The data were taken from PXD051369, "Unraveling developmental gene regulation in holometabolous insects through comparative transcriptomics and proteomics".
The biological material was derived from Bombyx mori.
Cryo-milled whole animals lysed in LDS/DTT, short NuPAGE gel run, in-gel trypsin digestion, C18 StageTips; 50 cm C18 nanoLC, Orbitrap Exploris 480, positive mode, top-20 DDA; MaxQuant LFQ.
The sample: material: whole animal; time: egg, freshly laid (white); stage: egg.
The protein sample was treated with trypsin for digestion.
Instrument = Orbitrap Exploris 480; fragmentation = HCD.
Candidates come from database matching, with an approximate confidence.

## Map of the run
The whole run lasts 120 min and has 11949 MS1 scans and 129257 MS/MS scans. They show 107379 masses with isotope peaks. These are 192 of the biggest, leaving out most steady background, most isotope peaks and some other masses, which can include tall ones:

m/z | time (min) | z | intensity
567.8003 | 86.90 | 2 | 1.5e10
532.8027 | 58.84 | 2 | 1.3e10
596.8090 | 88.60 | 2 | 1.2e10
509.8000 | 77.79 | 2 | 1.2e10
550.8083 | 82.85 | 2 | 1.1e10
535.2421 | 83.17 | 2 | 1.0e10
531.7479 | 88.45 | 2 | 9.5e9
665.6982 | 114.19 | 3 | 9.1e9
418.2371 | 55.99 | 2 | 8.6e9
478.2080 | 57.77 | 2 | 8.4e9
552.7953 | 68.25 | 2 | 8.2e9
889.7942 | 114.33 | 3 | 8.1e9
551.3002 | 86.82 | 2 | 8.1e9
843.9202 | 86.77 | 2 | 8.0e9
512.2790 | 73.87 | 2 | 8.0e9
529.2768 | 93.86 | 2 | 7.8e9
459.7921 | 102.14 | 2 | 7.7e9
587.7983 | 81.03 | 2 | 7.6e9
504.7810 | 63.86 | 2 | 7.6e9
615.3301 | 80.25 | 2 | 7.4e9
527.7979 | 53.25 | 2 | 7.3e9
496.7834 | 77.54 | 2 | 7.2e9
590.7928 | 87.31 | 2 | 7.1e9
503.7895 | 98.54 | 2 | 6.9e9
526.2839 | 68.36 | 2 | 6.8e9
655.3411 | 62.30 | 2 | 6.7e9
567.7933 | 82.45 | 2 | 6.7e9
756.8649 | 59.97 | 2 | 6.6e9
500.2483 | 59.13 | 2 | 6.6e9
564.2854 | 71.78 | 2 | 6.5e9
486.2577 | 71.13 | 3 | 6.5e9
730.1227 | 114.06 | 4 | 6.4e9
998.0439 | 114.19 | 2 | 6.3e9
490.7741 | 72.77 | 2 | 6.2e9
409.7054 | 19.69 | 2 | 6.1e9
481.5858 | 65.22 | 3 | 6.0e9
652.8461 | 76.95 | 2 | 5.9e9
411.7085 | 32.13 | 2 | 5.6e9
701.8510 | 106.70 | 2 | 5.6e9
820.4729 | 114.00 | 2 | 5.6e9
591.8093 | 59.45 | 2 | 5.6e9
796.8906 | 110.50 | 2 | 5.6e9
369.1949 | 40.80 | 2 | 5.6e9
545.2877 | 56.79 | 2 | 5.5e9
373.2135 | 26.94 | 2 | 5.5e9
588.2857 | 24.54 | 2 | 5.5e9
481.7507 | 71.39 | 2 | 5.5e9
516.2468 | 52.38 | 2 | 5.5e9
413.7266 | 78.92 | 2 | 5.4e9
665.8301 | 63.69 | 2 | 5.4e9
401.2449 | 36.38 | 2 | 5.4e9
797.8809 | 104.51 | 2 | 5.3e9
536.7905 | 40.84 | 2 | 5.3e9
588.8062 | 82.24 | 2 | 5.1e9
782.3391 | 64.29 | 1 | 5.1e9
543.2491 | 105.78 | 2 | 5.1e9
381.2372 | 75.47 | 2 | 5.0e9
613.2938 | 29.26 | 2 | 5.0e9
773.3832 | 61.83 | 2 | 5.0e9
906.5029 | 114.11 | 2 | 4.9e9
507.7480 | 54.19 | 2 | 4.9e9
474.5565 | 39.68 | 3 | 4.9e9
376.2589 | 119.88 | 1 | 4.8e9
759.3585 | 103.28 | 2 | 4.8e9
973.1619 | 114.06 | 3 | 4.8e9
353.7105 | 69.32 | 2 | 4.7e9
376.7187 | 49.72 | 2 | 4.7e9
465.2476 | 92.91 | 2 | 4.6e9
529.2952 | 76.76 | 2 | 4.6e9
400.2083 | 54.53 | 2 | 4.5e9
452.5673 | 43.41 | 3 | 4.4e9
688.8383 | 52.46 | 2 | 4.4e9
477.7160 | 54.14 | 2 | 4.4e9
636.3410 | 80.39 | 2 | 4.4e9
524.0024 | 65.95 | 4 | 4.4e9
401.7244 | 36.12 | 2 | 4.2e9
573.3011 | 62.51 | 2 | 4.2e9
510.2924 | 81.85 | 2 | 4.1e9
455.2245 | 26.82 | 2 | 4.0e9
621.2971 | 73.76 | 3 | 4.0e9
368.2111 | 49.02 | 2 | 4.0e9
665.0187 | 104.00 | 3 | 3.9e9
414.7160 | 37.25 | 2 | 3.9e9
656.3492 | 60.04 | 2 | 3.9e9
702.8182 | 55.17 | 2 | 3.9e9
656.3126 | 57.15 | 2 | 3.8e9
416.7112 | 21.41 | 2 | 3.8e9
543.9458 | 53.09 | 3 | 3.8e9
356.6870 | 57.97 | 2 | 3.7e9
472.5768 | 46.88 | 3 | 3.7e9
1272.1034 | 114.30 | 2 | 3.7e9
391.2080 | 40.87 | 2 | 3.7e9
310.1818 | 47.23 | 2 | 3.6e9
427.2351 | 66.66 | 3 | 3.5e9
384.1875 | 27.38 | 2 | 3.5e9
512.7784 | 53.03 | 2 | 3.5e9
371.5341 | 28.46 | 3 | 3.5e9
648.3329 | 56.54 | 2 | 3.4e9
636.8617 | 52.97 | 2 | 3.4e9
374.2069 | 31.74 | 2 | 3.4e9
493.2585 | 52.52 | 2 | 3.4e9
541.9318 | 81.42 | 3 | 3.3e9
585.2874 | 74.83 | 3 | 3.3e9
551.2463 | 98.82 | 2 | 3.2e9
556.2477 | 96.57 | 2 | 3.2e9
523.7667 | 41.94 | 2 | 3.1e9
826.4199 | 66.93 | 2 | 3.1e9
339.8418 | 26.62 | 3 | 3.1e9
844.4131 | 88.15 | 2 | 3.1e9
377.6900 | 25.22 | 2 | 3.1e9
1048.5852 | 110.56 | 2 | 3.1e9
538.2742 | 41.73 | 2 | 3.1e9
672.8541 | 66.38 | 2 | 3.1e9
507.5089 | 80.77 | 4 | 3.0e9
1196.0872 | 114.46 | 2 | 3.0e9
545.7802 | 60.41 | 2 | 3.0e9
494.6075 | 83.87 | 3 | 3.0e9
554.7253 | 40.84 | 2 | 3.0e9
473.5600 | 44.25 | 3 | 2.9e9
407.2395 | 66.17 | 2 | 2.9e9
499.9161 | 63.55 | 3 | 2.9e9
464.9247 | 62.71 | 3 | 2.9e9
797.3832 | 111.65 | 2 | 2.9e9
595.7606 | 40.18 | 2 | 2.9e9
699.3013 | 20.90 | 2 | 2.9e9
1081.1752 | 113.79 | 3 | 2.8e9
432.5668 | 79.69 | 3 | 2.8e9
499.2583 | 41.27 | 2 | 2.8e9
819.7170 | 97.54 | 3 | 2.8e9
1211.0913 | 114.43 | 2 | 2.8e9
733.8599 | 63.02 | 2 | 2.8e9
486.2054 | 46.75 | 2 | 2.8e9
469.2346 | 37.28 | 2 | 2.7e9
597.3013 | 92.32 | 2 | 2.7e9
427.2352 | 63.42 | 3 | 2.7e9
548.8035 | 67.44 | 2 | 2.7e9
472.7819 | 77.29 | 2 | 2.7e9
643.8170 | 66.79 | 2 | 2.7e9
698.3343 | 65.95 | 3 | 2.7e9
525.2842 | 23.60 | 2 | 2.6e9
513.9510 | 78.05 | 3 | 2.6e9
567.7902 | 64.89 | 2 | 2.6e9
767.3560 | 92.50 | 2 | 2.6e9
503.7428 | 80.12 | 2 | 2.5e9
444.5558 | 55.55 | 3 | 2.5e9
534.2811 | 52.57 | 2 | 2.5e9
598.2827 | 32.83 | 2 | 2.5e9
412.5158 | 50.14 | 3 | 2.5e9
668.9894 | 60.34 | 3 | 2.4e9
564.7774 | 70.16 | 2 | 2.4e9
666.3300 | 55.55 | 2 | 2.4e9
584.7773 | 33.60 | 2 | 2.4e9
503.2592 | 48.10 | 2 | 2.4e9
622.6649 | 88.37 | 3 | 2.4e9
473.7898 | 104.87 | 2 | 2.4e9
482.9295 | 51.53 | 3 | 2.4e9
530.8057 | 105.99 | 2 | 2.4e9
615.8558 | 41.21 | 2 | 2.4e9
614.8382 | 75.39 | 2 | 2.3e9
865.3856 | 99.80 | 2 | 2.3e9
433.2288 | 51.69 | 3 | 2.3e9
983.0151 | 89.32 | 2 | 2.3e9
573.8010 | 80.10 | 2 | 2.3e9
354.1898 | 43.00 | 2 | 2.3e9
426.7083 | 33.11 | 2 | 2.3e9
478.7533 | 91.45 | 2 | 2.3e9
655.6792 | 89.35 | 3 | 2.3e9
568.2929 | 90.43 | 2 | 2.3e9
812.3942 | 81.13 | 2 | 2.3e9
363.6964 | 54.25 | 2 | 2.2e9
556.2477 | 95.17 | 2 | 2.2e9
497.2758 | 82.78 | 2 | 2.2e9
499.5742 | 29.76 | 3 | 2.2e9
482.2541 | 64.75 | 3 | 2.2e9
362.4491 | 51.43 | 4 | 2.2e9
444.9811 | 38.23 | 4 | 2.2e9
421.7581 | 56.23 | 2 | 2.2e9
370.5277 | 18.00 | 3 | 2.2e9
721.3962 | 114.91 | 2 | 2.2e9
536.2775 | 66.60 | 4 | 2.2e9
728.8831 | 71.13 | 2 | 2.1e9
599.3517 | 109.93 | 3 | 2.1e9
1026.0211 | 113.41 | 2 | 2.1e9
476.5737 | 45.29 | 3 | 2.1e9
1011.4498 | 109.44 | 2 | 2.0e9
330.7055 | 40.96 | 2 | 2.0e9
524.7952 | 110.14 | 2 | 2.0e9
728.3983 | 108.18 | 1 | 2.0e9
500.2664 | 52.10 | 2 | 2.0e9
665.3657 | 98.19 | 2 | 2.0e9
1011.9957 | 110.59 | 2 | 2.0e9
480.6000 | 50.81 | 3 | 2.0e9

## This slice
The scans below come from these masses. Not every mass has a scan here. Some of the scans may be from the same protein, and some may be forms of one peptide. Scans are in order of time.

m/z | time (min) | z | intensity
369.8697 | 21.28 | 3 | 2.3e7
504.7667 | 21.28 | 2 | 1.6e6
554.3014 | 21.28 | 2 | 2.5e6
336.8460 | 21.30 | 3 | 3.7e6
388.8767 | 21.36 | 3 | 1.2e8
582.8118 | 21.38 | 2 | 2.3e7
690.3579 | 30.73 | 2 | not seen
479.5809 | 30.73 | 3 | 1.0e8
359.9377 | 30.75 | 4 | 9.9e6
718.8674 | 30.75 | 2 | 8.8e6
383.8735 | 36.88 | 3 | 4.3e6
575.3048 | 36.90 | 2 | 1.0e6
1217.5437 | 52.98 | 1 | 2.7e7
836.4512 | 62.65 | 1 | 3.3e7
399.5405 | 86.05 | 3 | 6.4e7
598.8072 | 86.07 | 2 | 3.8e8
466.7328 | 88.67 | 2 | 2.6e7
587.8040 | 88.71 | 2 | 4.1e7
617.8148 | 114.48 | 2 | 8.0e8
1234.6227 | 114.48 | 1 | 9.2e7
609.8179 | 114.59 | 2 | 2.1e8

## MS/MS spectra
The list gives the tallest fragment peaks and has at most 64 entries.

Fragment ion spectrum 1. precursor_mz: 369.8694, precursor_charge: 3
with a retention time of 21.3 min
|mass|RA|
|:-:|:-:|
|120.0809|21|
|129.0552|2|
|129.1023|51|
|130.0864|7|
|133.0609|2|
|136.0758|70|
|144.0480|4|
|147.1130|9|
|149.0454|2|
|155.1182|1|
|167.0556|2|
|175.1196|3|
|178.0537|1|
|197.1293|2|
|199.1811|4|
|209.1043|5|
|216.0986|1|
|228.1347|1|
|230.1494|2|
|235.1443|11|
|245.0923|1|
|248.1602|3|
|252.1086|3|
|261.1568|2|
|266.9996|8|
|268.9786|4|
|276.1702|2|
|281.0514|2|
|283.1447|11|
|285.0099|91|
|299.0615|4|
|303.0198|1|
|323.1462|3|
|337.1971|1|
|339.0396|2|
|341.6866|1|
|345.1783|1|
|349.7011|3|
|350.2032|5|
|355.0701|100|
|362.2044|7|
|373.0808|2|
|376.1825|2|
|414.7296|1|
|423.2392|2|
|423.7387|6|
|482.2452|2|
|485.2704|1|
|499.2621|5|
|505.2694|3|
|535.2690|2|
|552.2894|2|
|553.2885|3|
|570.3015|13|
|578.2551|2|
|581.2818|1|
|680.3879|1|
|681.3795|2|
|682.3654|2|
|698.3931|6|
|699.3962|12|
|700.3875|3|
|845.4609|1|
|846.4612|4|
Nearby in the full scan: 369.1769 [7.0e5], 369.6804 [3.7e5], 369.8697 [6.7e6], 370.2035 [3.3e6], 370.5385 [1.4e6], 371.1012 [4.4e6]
Proposed sequence: VYFKAHNTK
Estimated probability: 0.99
Source protein: Low molecular mass lipoprotein PBMHP-12 (P09335)
Marked peaks:
120.0809,imm F
129.1023,y1-H2O
130.0864,y1-NH3
136.0758,imm Y
147.1130,y1
230.1494,y2-H2O
235.1443,a2
248.1602,y2
323.1462,int. AHN
337.1971,int. KAH
345.1783,y3-NH3
349.7011,y6 2+
362.2044,y3
423.2392,y7 2+
499.2621,y4
552.2894,y5-H2O
570.3015,y5
680.3879,y6-H2O
698.3931,y6
845.4609,y7

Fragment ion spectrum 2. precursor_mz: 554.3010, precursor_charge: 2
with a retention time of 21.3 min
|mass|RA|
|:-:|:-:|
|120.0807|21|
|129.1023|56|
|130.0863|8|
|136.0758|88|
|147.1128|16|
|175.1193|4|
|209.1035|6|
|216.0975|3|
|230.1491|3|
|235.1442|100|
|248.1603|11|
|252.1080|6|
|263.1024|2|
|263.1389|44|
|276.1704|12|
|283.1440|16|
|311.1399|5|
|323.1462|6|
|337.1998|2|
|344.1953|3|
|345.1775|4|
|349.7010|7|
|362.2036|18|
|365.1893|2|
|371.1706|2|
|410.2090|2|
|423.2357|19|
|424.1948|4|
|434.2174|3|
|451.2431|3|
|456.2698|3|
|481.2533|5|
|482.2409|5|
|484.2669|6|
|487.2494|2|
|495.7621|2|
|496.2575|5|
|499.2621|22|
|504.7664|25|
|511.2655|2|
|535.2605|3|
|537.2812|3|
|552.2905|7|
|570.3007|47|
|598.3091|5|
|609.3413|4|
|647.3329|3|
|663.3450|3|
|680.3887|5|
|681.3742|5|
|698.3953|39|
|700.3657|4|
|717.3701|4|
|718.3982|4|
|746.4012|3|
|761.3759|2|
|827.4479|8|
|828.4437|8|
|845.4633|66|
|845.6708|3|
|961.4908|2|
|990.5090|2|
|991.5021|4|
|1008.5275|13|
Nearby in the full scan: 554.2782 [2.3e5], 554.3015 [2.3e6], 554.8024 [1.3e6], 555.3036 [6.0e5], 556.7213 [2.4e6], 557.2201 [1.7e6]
Same neutral mass as scan 1, at another charge and at about the same time. Recurring here: scan 1's y2, y3, y4, y5, y6, y6 2+, y7 and y7 2+.
Proposed sequence: VYFKAHNTK
Estimated probability: 0.99
Source protein: Low molecular mass lipoprotein PBMHP-12 (P09335)
Marked peaks:
120.0807,imm F
129.1023,y1-H2O
130.0863,y1-NH3
136.0758,imm Y
147.1128,y1
209.1035,int. AH
216.0975,int. NT
230.1491,y2-H2O
235.1442,a2
248.1603,y2
252.1080,int. HN
263.1389,b2
276.1704,int. FK
283.1440,int. YF-CO
311.1399,int. YF
323.1462,int. AHN
337.1998,int. KAH
344.1953,y3-H2O
345.1775,y3-NH3
349.7010,y6 2+
362.2036,y3
365.1893,b6-NH3 2+
410.2090,b3
423.2357,y7 2+
424.1948,int. AHNT
451.2431,int. KAHN
481.2533,b8 2+
482.2409,y4-NH3
484.2669,int. FKAH
495.7621,y8-H2O 2+
496.2575,y8-NH3 2+
499.2621,y4
504.7664,y8 2+
552.2905,y5-H2O
570.3007,y5
609.3413,b5
680.3887,y6-H2O
681.3742,y6-NH3
698.3953,y6
746.4012,b6
827.4479,y7-H2O
828.4437,y7-NH3
845.4633,y7
961.4908,b8
990.5090,y8-H2O
991.5021,y8-NH3
1008.5275,y8

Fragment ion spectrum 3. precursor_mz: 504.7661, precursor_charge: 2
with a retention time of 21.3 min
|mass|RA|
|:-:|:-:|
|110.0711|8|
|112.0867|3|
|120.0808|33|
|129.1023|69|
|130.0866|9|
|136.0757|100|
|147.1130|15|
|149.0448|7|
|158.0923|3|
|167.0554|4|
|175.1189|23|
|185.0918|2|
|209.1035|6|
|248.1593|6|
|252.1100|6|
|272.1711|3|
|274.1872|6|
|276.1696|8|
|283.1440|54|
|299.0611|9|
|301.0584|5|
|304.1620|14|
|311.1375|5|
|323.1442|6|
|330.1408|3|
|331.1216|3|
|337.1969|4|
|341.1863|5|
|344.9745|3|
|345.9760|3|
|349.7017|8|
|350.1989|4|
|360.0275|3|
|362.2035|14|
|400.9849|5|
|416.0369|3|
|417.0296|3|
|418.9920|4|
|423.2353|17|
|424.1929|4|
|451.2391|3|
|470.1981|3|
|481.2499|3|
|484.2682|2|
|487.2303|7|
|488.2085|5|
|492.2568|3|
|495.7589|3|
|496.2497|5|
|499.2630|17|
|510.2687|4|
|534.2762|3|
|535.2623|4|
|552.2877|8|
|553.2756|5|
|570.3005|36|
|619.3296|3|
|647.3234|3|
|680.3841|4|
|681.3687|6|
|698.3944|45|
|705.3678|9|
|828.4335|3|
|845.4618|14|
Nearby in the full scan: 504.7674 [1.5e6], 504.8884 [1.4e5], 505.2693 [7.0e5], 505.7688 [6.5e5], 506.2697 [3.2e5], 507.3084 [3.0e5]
Relative to scan 1, the neutral mass is about 99.07 Da lighter. The two peak together, so the shorter may have broken off the longer in the ion source. The peaks in common include scan 1's y2, y3, y4, y5, y6, y6 2+, y7 and y7 2+.
Proposed sequence: YFKAHNTK
Estimated probability: 0.99
Source protein: Low molecular mass lipoprotein PBMHP-12 (P09335)
Marked peaks:
110.0711,imm H
120.0808,imm F
129.1023,y1-H2O
130.0866,y1-NH3
136.0757,imm Y
147.1130,y1
209.1035,int. AH
248.1593,y2
252.1100,int. HN
276.1696,int. FK
283.1440,a2
311.1375,b2
323.1442,int. AHN
337.1969,int. KAH
341.1863,y6-NH3 2+
349.7017,y6 2+
362.2035,y3
423.2353,y7 2+
424.1929,int. AHNT
451.2391,int. KAHN
481.2499,y4-H2O
484.2682,int. FKAH
492.2568,b4-H2O
495.7589,precursor-H2O 2+
496.2497,precursor-NH3 2+
499.2630,y4
510.2687,b4
552.2877,y5-H2O
553.2756,y5-NH3
570.3005,y5
647.3234,b5
680.3841,y6-H2O
681.3687,y6-NH3
698.3944,y6
828.4335,y7-NH3
845.4618,y7

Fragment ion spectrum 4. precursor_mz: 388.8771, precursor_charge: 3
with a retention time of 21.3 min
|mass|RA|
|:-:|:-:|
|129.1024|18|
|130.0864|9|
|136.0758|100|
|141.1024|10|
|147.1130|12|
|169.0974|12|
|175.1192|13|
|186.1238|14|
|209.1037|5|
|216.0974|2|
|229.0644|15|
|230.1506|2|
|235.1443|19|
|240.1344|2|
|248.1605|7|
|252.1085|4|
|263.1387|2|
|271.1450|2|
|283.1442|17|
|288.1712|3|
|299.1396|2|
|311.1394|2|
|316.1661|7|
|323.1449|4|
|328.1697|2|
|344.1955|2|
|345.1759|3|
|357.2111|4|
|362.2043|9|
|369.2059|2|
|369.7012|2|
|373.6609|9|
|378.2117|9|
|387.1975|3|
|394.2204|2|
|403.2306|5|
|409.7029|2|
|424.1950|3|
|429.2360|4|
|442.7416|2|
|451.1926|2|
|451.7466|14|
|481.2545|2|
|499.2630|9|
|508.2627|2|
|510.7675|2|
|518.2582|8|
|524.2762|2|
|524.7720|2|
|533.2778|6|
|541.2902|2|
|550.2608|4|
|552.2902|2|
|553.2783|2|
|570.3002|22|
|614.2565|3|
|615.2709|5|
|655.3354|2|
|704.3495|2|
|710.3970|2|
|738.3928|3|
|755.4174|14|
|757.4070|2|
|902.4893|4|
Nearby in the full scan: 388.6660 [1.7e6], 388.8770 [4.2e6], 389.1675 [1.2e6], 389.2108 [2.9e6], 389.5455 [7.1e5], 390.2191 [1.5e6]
Against scan 2, the neutral mass is about 57.02 Da heavier. Recurring here: scan 2's b2, y1, y2, y3, y4 and y5. Moved by the same mass, divided by the ion's charge: that scan's y6 to 755.4174, y6 2+ to 378.2117, y7 to 902.4893, y7 2+ to 451.7466, y8 2+ to 533.2778.
Proposed sequence: VYFK[Carbamidomethyl]AHNTK
Estimated probability: 0.90
Source protein: Low molecular mass lipoprotein PBMHP-12 (P09335)
Marked peaks:
129.1024,y1-H2O
130.0864,y1-NH3
136.0758,imm Y
147.1130,y1
209.1037,int. AH
216.0974,int. NT
230.1506,y2-H2O
235.1443,a2
248.1605,y2
252.1085,int. HN
263.1387,b2
283.1442,int. YF-CO
311.1394,int. YF
323.1449,int. AHN
344.1955,y3-H2O
345.1759,y3-NH3
362.2043,y3
369.2059,y6-H2O 2+
369.7012,y6-NH3 2+
378.2117,y6 2+
394.2204,int. K[Carbamidomethyl]AH
424.1950,int. AHNT
442.7416,y7-H2O 2+
451.7466,y7 2+
481.2545,y4-H2O
499.2630,y4
508.2627,int. K[Carbamidomethyl]AHN
524.2762,y8-H2O 2+
533.2778,y8 2+
541.2902,int. FK[Carbamidomethyl]AH
552.2902,y5-H2O
553.2783,y5-NH3
570.3002,y5
738.3928,y6-NH3
755.4174,y6
902.4893,y7

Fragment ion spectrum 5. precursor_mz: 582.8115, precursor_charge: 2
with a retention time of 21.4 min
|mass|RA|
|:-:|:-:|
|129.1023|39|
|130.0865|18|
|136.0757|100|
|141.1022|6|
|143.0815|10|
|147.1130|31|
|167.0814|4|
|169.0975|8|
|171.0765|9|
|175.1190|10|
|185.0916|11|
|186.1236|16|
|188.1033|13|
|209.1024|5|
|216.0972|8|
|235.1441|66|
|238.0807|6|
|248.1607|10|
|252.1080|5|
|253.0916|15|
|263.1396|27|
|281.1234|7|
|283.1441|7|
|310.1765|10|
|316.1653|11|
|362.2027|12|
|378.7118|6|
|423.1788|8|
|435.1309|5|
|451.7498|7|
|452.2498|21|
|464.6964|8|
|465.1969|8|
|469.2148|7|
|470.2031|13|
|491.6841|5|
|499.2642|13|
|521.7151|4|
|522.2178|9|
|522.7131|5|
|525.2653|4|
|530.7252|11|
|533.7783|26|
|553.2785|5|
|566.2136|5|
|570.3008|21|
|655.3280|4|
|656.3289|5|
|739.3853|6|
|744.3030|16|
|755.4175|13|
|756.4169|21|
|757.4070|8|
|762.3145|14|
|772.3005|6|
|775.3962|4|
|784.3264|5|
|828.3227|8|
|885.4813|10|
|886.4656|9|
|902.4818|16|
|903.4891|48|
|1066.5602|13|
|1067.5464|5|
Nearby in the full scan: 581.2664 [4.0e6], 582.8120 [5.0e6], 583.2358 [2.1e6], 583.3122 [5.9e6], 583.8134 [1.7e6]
The same neutral mass as scan 4, at another charge and at about the same time. The peaks in common include that scan's y1, y2, y3, y4, y5, y6, y7 and y7 2+.
Proposed sequence: VYFK[Carbamidomethyl]AHNTK
Estimated probability: 0.90
Source protein: Low molecular mass lipoprotein PBMHP-12 (P09335)
Marked peaks:
129.1023,y1-H2O
130.0865,y1-NH3
136.0757,imm Y
147.1130,y1
235.1441,a2
248.1607,y2
263.1396,b2
362.2027,y3
451.7498,y7 2+
499.2642,y4
553.2785,y5-NH3
570.3008,y5
755.4175,y6
902.4818,y7

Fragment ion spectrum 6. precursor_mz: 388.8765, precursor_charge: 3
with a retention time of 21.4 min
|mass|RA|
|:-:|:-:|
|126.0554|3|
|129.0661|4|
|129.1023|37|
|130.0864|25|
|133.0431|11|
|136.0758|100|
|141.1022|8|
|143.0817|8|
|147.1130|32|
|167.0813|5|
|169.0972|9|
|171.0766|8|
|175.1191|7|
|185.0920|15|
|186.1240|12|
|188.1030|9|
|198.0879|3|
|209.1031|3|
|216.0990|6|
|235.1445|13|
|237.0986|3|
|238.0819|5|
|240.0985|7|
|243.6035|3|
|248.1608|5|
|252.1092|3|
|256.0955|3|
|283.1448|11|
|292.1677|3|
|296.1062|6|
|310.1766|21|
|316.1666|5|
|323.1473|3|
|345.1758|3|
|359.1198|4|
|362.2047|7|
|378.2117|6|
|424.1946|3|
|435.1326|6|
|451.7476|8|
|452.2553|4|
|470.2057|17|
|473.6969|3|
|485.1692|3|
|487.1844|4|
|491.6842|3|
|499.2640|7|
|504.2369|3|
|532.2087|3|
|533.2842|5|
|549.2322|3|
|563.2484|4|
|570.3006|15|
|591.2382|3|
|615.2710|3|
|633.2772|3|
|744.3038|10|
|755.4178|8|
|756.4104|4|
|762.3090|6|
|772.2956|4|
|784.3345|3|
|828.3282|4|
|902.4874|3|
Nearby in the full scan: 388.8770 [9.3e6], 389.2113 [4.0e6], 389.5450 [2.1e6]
Same neutral mass as scan 5, in a different charge state and at about the same time. Shared peaks include scan 5's y1, y2, y3, y4, y5, y6, y7 and y7 2+.
Proposed sequence: VYFK[Carbamidomethyl]AHNTK
Estimated probability: 0.90
Source protein: Low molecular mass lipoprotein PBMHP-12 (P09335)
Marked peaks:
129.1023,y1-H2O
130.0864,y1-NH3
136.0758,imm Y
147.1130,y1
188.1030,int. NT-CO
198.0879,int. NT-H2O
209.1031,int. AH
216.0990,int. NT
235.1445,a2
248.1608,y2
252.1092,int. HN
323.1473,int. AHN
345.1758,y3-NH3
362.2047,y3
378.2117,y6 2+
424.1946,int. AHNT
451.7476,y7 2+
499.2640,y4
533.2842,y8 2+
570.3006,y5
755.4178,y6
902.4874,y7

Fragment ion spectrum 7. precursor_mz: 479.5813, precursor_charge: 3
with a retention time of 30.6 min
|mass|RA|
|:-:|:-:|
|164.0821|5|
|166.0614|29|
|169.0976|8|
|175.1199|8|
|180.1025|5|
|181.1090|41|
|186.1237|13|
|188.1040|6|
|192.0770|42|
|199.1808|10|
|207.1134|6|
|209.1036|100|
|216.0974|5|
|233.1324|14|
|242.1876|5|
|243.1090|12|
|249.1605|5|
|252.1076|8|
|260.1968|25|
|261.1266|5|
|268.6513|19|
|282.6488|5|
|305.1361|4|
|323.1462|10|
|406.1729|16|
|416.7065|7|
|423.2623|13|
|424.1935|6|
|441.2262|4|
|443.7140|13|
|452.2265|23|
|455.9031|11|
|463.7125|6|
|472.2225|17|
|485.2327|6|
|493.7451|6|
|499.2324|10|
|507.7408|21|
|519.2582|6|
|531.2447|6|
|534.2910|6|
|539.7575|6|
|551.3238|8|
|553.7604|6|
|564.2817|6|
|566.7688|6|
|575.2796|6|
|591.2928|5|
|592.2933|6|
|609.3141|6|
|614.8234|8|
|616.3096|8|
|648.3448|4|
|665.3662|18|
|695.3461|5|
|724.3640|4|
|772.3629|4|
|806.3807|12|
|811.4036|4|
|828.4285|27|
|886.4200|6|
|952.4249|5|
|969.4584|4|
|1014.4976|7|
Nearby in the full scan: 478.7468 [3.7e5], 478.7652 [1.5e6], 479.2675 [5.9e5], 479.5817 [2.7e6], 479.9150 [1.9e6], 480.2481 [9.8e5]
Proposed sequence: AHNTK[Carbamidomethyl]YNQYLK
Estimated probability: 0.90
Source protein: Low molecular mass lipoprotein PBMHP-12 (P09335)
Marked peaks:
181.1090,a2
188.1040,int. NT-CO
209.1036,b2
216.0974,int. NT
242.1876,y2-H2O
243.1090,int. NQ
260.1968,y2
305.1361,b3-H2O
323.1462,b3
406.1729,int. YNQ
423.2623,y3
424.1935,b4
443.7140,b7 2+
455.9031,y10 3+
499.2324,b8-NH3 2+
507.7408,b8 2+
519.2582,int. NQYL
534.2910,y4-NH3
551.3238,y4
564.2817,int. NTK[Carbamidomethyl]Y
591.2928,b5-H2O
592.2933,b5-NH3
609.3141,b5
614.8234,y9 2+
648.3448,y5-NH3
665.3662,y5
772.3629,b6
811.4036,y6-NH3
828.4285,y6
886.4200,b7

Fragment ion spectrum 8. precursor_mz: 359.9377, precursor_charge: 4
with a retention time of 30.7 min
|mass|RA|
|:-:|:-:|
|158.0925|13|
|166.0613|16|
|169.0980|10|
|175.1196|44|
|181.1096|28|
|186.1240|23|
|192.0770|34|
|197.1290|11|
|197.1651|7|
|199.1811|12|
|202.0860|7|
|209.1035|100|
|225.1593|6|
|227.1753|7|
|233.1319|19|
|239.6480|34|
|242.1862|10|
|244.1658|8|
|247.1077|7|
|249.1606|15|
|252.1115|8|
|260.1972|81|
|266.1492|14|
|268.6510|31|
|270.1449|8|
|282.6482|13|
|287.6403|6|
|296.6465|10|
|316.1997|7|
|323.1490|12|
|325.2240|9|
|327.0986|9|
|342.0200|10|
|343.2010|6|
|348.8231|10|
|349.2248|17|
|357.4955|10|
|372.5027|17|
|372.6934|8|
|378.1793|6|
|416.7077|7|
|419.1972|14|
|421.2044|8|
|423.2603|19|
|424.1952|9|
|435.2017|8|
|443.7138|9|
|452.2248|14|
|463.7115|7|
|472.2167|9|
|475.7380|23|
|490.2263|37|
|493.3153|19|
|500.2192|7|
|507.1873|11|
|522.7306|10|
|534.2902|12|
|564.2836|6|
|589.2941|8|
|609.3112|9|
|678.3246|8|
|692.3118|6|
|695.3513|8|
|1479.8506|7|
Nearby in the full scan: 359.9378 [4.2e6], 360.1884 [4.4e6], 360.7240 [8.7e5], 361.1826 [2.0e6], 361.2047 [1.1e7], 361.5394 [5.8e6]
The same neutral mass as scan 7, at another charge and at about the same time. The peaks in common include that scan's b2, b3, b4, b5, b7 2+, y2 and y3.
Proposed sequence: AHNTK[Carbamidomethyl]YNQYLK
Estimated probability: 0.90
Source protein: Low molecular mass lipoprotein PBMHP-12 (P09335)
Marked peaks:
181.1096,a2
209.1035,b2
242.1862,y2-H2O
260.1972,y2
296.6465,b5-NH3 2+
323.1490,b3
378.1793,b6-NH3 2+
423.2603,y3
424.1952,b4
435.2017,b7-NH3 2+
443.7138,b7 2+
534.2902,y4-NH3
609.3112,b5

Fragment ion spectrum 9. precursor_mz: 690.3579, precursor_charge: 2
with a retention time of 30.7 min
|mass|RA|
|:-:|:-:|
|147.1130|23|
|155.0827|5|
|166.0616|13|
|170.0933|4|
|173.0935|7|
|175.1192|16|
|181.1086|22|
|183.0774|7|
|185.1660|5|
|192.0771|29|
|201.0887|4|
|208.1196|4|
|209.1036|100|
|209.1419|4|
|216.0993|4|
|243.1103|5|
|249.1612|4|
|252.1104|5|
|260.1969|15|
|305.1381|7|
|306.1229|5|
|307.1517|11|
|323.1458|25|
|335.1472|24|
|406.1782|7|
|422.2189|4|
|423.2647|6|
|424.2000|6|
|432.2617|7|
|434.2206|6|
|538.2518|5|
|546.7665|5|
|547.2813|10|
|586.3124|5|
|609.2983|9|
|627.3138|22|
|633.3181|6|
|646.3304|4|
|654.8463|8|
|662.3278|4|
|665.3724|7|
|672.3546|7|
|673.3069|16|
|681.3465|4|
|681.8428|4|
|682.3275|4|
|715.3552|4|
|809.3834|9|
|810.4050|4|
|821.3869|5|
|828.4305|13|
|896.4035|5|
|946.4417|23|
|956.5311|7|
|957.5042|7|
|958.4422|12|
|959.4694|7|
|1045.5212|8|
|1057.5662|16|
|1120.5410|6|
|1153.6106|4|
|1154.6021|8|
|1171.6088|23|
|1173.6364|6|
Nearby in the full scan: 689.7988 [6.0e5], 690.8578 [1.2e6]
Compared with scan 8, the neutral mass is about 57.02 Da lighter. The peaks in common include that scan's b2, b3, b4, y2 and y3.
Proposed sequence: AHNTKYNQYLK
Estimated probability: 0.99
Source protein: Low molecular mass lipoprotein PBMHP-12 (P09335)
Marked peaks:
147.1130,y1
181.1086,a2
209.1036,b2
216.0993,int. NT
243.1103,int. NQ
252.1104,int. HN
260.1969,y2
305.1381,b3-H2O
306.1229,b3-NH3
323.1458,b3
406.1782,b4-H2O
423.2647,y3
424.2000,b4
586.3124,y9 2+
646.3304,y10-NH3 2+
654.8463,y10 2+
665.3724,y5
681.3465,precursor-H2O 2+
681.8428,precursor-NH3 2+
715.3552,b6
828.4305,y6
956.5311,y7
1057.5662,y8
1120.5410,b9
1153.6106,y9-H2O
1154.6021,y9-NH3
1171.6088,y9

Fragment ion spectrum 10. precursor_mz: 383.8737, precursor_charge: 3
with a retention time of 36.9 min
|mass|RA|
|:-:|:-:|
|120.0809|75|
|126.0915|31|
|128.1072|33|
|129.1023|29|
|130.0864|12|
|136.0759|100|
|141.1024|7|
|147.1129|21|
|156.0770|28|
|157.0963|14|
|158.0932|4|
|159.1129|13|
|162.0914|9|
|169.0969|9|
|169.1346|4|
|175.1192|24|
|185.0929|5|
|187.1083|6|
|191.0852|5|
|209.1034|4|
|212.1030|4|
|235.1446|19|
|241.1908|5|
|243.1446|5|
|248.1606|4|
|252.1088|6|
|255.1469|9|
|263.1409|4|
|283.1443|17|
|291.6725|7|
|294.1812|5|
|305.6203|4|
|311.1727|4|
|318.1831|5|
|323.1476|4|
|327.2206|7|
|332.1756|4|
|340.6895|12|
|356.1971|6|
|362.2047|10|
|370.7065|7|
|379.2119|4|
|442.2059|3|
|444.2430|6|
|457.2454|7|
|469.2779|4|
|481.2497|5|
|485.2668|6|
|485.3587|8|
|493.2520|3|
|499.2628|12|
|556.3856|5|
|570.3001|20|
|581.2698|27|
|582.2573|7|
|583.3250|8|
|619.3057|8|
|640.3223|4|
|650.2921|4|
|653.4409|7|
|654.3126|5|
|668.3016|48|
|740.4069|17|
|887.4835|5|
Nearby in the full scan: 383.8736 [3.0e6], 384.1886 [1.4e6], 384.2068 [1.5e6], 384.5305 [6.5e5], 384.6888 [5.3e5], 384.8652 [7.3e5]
Relative to scan 6, the neutral mass is about 15.01 Da lighter. Shared peaks include that scan's y1, y2, y3, y4 and y5. Moved by the same mass, divided by the ion's charge: that scan's y6 to 740.4069, y6 2+ to 370.7065, y7 to 887.4835, y7 2+ to 444.2430.
Proposed sequence: VYFK[Acetyl]AHNTK
Estimated probability: 0.90
Source protein: Low molecular mass lipoprotein PBMHP-12 (P09335)
Marked peaks:
120.0809,imm F
126.0915,imm K(ac)-NH3
129.1023,y1-H2O
130.0864,y1-NH3
136.0759,imm Y
147.1129,y1
235.1446,a2
248.1606,y2
263.1409,b2
323.1476,int. AHN
362.2047,y3
370.7065,y6 2+
379.2119,int. K[Acetyl]AH
444.2430,y7 2+
481.2497,y4-H2O
493.2520,b8-H2O 2+
499.2628,y4
570.3001,y5
740.4069,y6
887.4835,y7

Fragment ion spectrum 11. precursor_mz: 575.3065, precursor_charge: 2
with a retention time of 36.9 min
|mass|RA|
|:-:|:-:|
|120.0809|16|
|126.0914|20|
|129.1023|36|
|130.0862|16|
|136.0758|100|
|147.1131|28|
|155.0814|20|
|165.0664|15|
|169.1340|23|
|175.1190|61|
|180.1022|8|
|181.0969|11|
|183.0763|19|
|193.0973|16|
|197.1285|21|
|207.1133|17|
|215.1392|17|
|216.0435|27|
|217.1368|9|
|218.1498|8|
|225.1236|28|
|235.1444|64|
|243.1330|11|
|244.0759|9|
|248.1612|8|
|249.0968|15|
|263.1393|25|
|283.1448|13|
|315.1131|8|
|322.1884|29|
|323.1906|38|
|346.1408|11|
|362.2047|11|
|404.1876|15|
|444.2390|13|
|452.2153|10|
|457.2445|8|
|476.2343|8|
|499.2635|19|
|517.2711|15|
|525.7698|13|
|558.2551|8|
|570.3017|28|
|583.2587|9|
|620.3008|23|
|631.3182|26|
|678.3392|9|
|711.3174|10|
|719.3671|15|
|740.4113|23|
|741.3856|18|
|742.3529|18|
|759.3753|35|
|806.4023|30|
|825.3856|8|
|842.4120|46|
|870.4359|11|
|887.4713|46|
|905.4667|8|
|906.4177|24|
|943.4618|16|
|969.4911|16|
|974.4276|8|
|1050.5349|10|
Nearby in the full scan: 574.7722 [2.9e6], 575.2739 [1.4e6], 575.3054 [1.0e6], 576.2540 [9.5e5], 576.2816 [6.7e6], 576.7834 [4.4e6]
Same neutral mass as scan 10, in a different charge state and at about the same time. Recurring here: scan 10's y1, y2, y3, y4, y5, y6, y7 and y7 2+.
Proposed sequence: VYFK[Acetyl]AHNTK
Estimated probability: 0.90
Source protein: Low molecular mass lipoprotein PBMHP-12 (P09335)
Marked peaks:
120.0809,imm F
126.0914,imm K(ac)-NH3
129.1023,y1-H2O
130.0862,y1-NH3
136.0758,imm Y
147.1131,y1
235.1444,a2
248.1612,y2
263.1393,b2
362.2047,y3
444.2390,y7 2+
499.2635,y4
525.7698,y8 2+
570.3017,y5
740.4113,y6
887.4713,y7
1050.5349,y8

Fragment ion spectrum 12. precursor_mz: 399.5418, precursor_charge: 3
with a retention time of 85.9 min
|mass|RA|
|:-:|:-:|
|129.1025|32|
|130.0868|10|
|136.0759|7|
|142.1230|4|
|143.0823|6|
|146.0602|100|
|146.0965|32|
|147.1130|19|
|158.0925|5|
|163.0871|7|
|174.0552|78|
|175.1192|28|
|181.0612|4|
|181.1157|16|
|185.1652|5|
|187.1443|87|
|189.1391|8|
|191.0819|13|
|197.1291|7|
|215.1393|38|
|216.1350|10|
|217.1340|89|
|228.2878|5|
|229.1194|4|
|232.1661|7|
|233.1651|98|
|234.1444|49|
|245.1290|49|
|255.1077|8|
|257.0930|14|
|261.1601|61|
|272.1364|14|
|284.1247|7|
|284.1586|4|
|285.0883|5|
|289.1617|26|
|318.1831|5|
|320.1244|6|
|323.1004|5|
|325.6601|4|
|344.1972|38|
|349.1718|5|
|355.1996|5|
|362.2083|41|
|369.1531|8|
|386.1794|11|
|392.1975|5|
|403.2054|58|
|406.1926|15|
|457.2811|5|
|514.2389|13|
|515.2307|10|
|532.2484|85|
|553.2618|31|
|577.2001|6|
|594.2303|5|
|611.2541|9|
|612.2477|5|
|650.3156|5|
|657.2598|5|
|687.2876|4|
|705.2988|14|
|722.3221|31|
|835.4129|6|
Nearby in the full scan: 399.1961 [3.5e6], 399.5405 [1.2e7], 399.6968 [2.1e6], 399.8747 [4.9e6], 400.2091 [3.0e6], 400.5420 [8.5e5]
Proposed sequence: FITLW[Trp->Kynurenin]ENNR
Estimated probability: 0.90
Source protein: Low molecular mass lipoprotein PBMHP-12 (P09335) (or a close relative)
Marked peaks:
158.0925,y1-NH3
175.1192,y1
233.1651,a2
261.1601,b2
272.1364,y2-NH3
289.1617,y2
344.1972,b3-H2O
362.2083,b3
386.1794,y3-NH3
403.2054,y3
457.2811,b4-H2O
514.2389,y4-H2O
532.2484,y4
705.2988,y5-NH3
722.3221,y5
835.4129,y6

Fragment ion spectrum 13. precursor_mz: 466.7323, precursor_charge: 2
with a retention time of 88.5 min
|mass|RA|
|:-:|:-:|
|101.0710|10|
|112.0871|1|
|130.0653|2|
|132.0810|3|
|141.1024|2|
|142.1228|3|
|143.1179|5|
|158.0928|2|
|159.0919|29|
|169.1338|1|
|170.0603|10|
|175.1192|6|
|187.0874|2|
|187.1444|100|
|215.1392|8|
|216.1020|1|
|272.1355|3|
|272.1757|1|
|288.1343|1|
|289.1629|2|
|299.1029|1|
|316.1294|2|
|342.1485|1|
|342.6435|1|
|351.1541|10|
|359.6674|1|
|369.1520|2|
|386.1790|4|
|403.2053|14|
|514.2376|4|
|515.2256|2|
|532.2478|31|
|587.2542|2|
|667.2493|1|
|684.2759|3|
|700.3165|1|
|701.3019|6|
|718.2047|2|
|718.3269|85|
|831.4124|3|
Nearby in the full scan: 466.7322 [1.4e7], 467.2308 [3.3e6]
Against scan 12, this peptide measures about 264.15 Da lighter. The peaks in common include scan 12's y1, y2, y3 and y4.
Proposed sequence: TLWENNR
Estimated probability: 0.99
Source protein: Low molecular mass lipoprotein PBMHP-12 (P09335) (or a close relative)
Marked peaks:
112.0871,imm R-NH3
158.0928,y1-NH3
159.0919,imm W
175.1192,y1
187.1444,a2
215.1392,b2
272.1355,y2-NH3
288.1343,int. WE-CO
289.1629,y2
316.1294,int. WE
351.1541,y5-NH3 2+
359.6674,y5 2+
386.1790,y3-NH3
403.2053,y3
514.2376,y4-H2O
515.2256,y4-NH3
532.2478,y4
700.3165,y5-H2O
701.3019,y5-NH3
718.3269,y5
831.4124,y6

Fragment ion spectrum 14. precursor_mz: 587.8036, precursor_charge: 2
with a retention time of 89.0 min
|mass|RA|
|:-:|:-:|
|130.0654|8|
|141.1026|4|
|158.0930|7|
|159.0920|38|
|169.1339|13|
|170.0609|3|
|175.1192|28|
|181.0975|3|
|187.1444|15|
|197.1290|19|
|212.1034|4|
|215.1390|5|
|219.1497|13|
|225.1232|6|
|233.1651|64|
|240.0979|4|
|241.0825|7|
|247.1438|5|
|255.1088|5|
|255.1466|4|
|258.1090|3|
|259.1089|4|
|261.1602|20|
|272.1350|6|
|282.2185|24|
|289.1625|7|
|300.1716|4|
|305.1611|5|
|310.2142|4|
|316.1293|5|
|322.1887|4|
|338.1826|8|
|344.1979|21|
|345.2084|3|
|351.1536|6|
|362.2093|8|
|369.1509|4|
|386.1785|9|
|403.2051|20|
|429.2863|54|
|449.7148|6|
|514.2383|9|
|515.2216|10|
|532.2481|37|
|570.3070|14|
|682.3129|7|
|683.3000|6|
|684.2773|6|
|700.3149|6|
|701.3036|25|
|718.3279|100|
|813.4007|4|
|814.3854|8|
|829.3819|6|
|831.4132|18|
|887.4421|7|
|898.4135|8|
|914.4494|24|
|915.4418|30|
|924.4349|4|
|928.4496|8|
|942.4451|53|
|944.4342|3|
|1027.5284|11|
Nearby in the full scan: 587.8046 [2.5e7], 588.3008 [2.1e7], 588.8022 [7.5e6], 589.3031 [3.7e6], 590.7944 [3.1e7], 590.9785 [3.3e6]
Against scan 12, the neutral mass is about 22.01 Da lighter. Shared peaks include that scan's b2, y1, y2, y3 and y4.
Proposed sequence: FIT[Dehydrated]LWENNR
Estimated probability: 0.90
Source protein: Low molecular mass lipoprotein PBMHP-12 (P09335) (or a close relative)
Marked peaks:
158.0930,y1-NH3
159.0920,imm W
169.1339,int. IT[Dehydrated]-CO
175.1192,y1
197.1290,int. IT[Dehydrated]
233.1651,a2
261.1602,b2
272.1350,y2-NH3
289.1625,y2
300.1716,int. LW
310.2142,int. IT[Dehydrated]L
316.1293,int. WE
344.1979,b3
351.1536,y5-NH3 2+
386.1785,y3-NH3
403.2051,y3
514.2383,y4-H2O
515.2216,y4-NH3
532.2481,y4
700.3149,y5-H2O
701.3036,y5-NH3
718.3279,y5
813.4007,y6-H2O
814.3854,y6-NH3
831.4132,y6
914.4494,y7
1027.5284,y8

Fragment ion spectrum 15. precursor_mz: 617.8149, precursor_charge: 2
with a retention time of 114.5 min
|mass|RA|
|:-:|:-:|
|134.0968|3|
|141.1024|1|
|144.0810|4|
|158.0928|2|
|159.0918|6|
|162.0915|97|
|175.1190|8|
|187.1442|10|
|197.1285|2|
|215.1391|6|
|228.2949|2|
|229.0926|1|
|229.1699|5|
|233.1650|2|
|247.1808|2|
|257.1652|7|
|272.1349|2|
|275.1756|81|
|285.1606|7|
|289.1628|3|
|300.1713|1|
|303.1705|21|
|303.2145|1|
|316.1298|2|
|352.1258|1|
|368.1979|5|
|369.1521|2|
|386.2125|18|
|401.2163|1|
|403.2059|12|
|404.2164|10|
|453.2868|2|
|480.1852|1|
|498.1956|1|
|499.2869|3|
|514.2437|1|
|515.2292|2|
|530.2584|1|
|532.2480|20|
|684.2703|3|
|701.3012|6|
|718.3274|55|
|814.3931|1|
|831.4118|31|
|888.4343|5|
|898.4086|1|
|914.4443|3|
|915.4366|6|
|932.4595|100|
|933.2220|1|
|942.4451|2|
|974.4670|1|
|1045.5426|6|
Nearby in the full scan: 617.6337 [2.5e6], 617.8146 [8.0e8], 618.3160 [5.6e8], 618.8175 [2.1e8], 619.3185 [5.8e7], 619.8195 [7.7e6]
Relative to scan 12, this peptide measures about 38.01 Da heavier. Recurring here: scan 12's y1, y2, y3 and y4.
Proposed sequence: [Acetyl]-FITLWENNR
Estimated probability: 0.85
Other possibilities: other [0.15]
Source protein: Low molecular mass lipoprotein PBMHP-12 (P09335) (or a close relative)
Marked peaks:
158.0928,y1-NH3
159.0918,imm W
162.0915,a1
175.1190,y1
187.1442,int. IT-CO
197.1285,int. IT-H2O
215.1391,int. IT
229.0926,int. NN
272.1349,y2-NH3
275.1756,a2
285.1606,b2-H2O
289.1628,y2
300.1713,int. LW
303.1705,b2
316.1298,int. WE
401.2163,int. TLW
403.2059,y3
404.2164,b3
499.2869,b4-H2O
530.2584,int. TLWE
532.2480,y4
701.3012,y5-NH3
718.3274,y5
831.4118,y6
914.4443,y7-H2O
915.4366,y7-NH3
932.4595,y7
1045.5426,y8

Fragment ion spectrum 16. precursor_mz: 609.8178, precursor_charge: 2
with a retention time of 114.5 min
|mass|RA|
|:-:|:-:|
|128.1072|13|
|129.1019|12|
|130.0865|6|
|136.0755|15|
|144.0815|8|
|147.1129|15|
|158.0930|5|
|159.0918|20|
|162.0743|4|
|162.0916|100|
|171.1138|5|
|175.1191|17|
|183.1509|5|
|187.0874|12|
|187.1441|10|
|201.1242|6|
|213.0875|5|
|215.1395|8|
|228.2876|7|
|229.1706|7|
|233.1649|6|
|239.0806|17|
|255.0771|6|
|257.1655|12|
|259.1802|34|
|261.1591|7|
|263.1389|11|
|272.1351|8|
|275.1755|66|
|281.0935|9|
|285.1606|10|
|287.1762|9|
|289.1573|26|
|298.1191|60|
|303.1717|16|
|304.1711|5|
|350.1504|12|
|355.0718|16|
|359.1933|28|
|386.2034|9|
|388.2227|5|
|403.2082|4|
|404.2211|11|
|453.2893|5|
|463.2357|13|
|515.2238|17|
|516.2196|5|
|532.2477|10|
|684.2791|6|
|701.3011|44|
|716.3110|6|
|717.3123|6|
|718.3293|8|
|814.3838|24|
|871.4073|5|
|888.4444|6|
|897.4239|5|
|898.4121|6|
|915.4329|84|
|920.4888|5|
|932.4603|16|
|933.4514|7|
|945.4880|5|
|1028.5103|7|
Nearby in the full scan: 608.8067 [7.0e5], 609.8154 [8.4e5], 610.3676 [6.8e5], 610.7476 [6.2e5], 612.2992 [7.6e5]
Against scan 15, the neutral mass is about 15.99 Da lighter. The peaks in common include scan 15's y1, y3, y4, y5 and y7. Moved by the same mass: that scan's b2 to 287.1762, b3 to 388.2227.
Proposed sequence: [Delta:H(2)C(2)]-FITLWENNR
Estimated probability: 0.90
Source protein: Low molecular mass lipoprotein PBMHP-12 (P09335) (or a close relative)
Marked peaks:
158.0930,y1-NH3
159.0918,imm W
175.1191,y1
259.1802,a2
272.1351,y2-NH3
287.1762,b2
388.2227,b3
403.2082,y3
515.2238,y4-NH3
532.2477,y4
701.3011,y5-NH3
718.3293,y5
814.3838,y6-NH3
915.4329,y7-NH3
932.4603,y7
1028.5103,y8-NH3

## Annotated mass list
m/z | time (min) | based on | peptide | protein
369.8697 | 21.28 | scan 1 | VYFKAHNTK | Low molecular mass lipoprotein PBMHP-12 (P09335)
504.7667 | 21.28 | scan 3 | YFKAHNTK | Low molecular mass lipoprotein PBMHP-12 (P09335)
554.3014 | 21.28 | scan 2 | VYFKAHNTK | Low molecular mass lipoprotein PBMHP-12 (P09335)
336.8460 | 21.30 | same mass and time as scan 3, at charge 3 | YFKAHNTK | Low molecular mass lipoprotein PBMHP-12 (P09335)
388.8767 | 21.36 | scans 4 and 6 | VYFK[Carbamidomethyl]AHNTK | Low molecular mass lipoprotein PBMHP-12 (P09335)
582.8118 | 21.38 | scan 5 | VYFK[Carbamidomethyl]AHNTK | Low molecular mass lipoprotein PBMHP-12 (P09335)
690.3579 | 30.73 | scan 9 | AHNTKYNQYLK | Low molecular mass lipoprotein PBMHP-12 (P09335)
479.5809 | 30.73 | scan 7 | AHNTK[Carbamidomethyl]YNQYLK | Low molecular mass lipoprotein PBMHP-12 (P09335)
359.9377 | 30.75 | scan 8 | AHNTK[Carbamidomethyl]YNQYLK | Low molecular mass lipoprotein PBMHP-12 (P09335)
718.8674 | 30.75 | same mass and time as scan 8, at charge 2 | AHNTK[Carbamidomethyl]YNQYLK | Low molecular mass lipoprotein PBMHP-12 (P09335)
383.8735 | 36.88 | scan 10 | VYFK[Acetyl]AHNTK | Low molecular mass lipoprotein PBMHP-12 (P09335)
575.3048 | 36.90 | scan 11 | VYFK[Acetyl]AHNTK | Low molecular mass lipoprotein PBMHP-12 (P09335)
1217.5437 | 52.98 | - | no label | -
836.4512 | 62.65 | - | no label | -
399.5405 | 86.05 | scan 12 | FITLW[Trp->Kynurenin]ENNR | Low molecular mass lipoprotein PBMHP-12 (P09335) (or a close relative)
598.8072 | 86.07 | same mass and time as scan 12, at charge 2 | FITLW[Trp->Kynurenin]ENNR | Low molecular mass lipoprotein PBMHP-12 (P09335) (or a close relative)
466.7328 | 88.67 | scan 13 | TLWENNR | Low molecular mass lipoprotein PBMHP-12 (P09335) (or a close relative)
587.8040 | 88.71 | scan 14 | FIT[Dehydrated]LWENNR | Low molecular mass lipoprotein PBMHP-12 (P09335) (or a close relative)
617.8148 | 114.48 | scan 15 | [Acetyl]-FITLWENNR | Low molecular mass lipoprotein PBMHP-12 (P09335) (or a close relative)
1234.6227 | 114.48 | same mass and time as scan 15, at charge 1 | [Acetyl]-FITLWENNR | Low molecular mass lipoprotein PBMHP-12 (P09335) (or a close relative)
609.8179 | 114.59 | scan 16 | [Delta:H(2)C(2)]-FITLWENNR | Low molecular mass lipoprotein PBMHP-12 (P09335) (or a close relative)

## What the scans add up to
- Scans 1, 2, 3, 4, 5, 6, 7, 8, 9, 10, 11, 12, 13, 14, 15 and 16: 5 peptides of Low molecular mass lipoprotein PBMHP-12 (P09335). These scans cover residues 154-177 of its 264 residues. 2 of the peptides could also come from a close relative.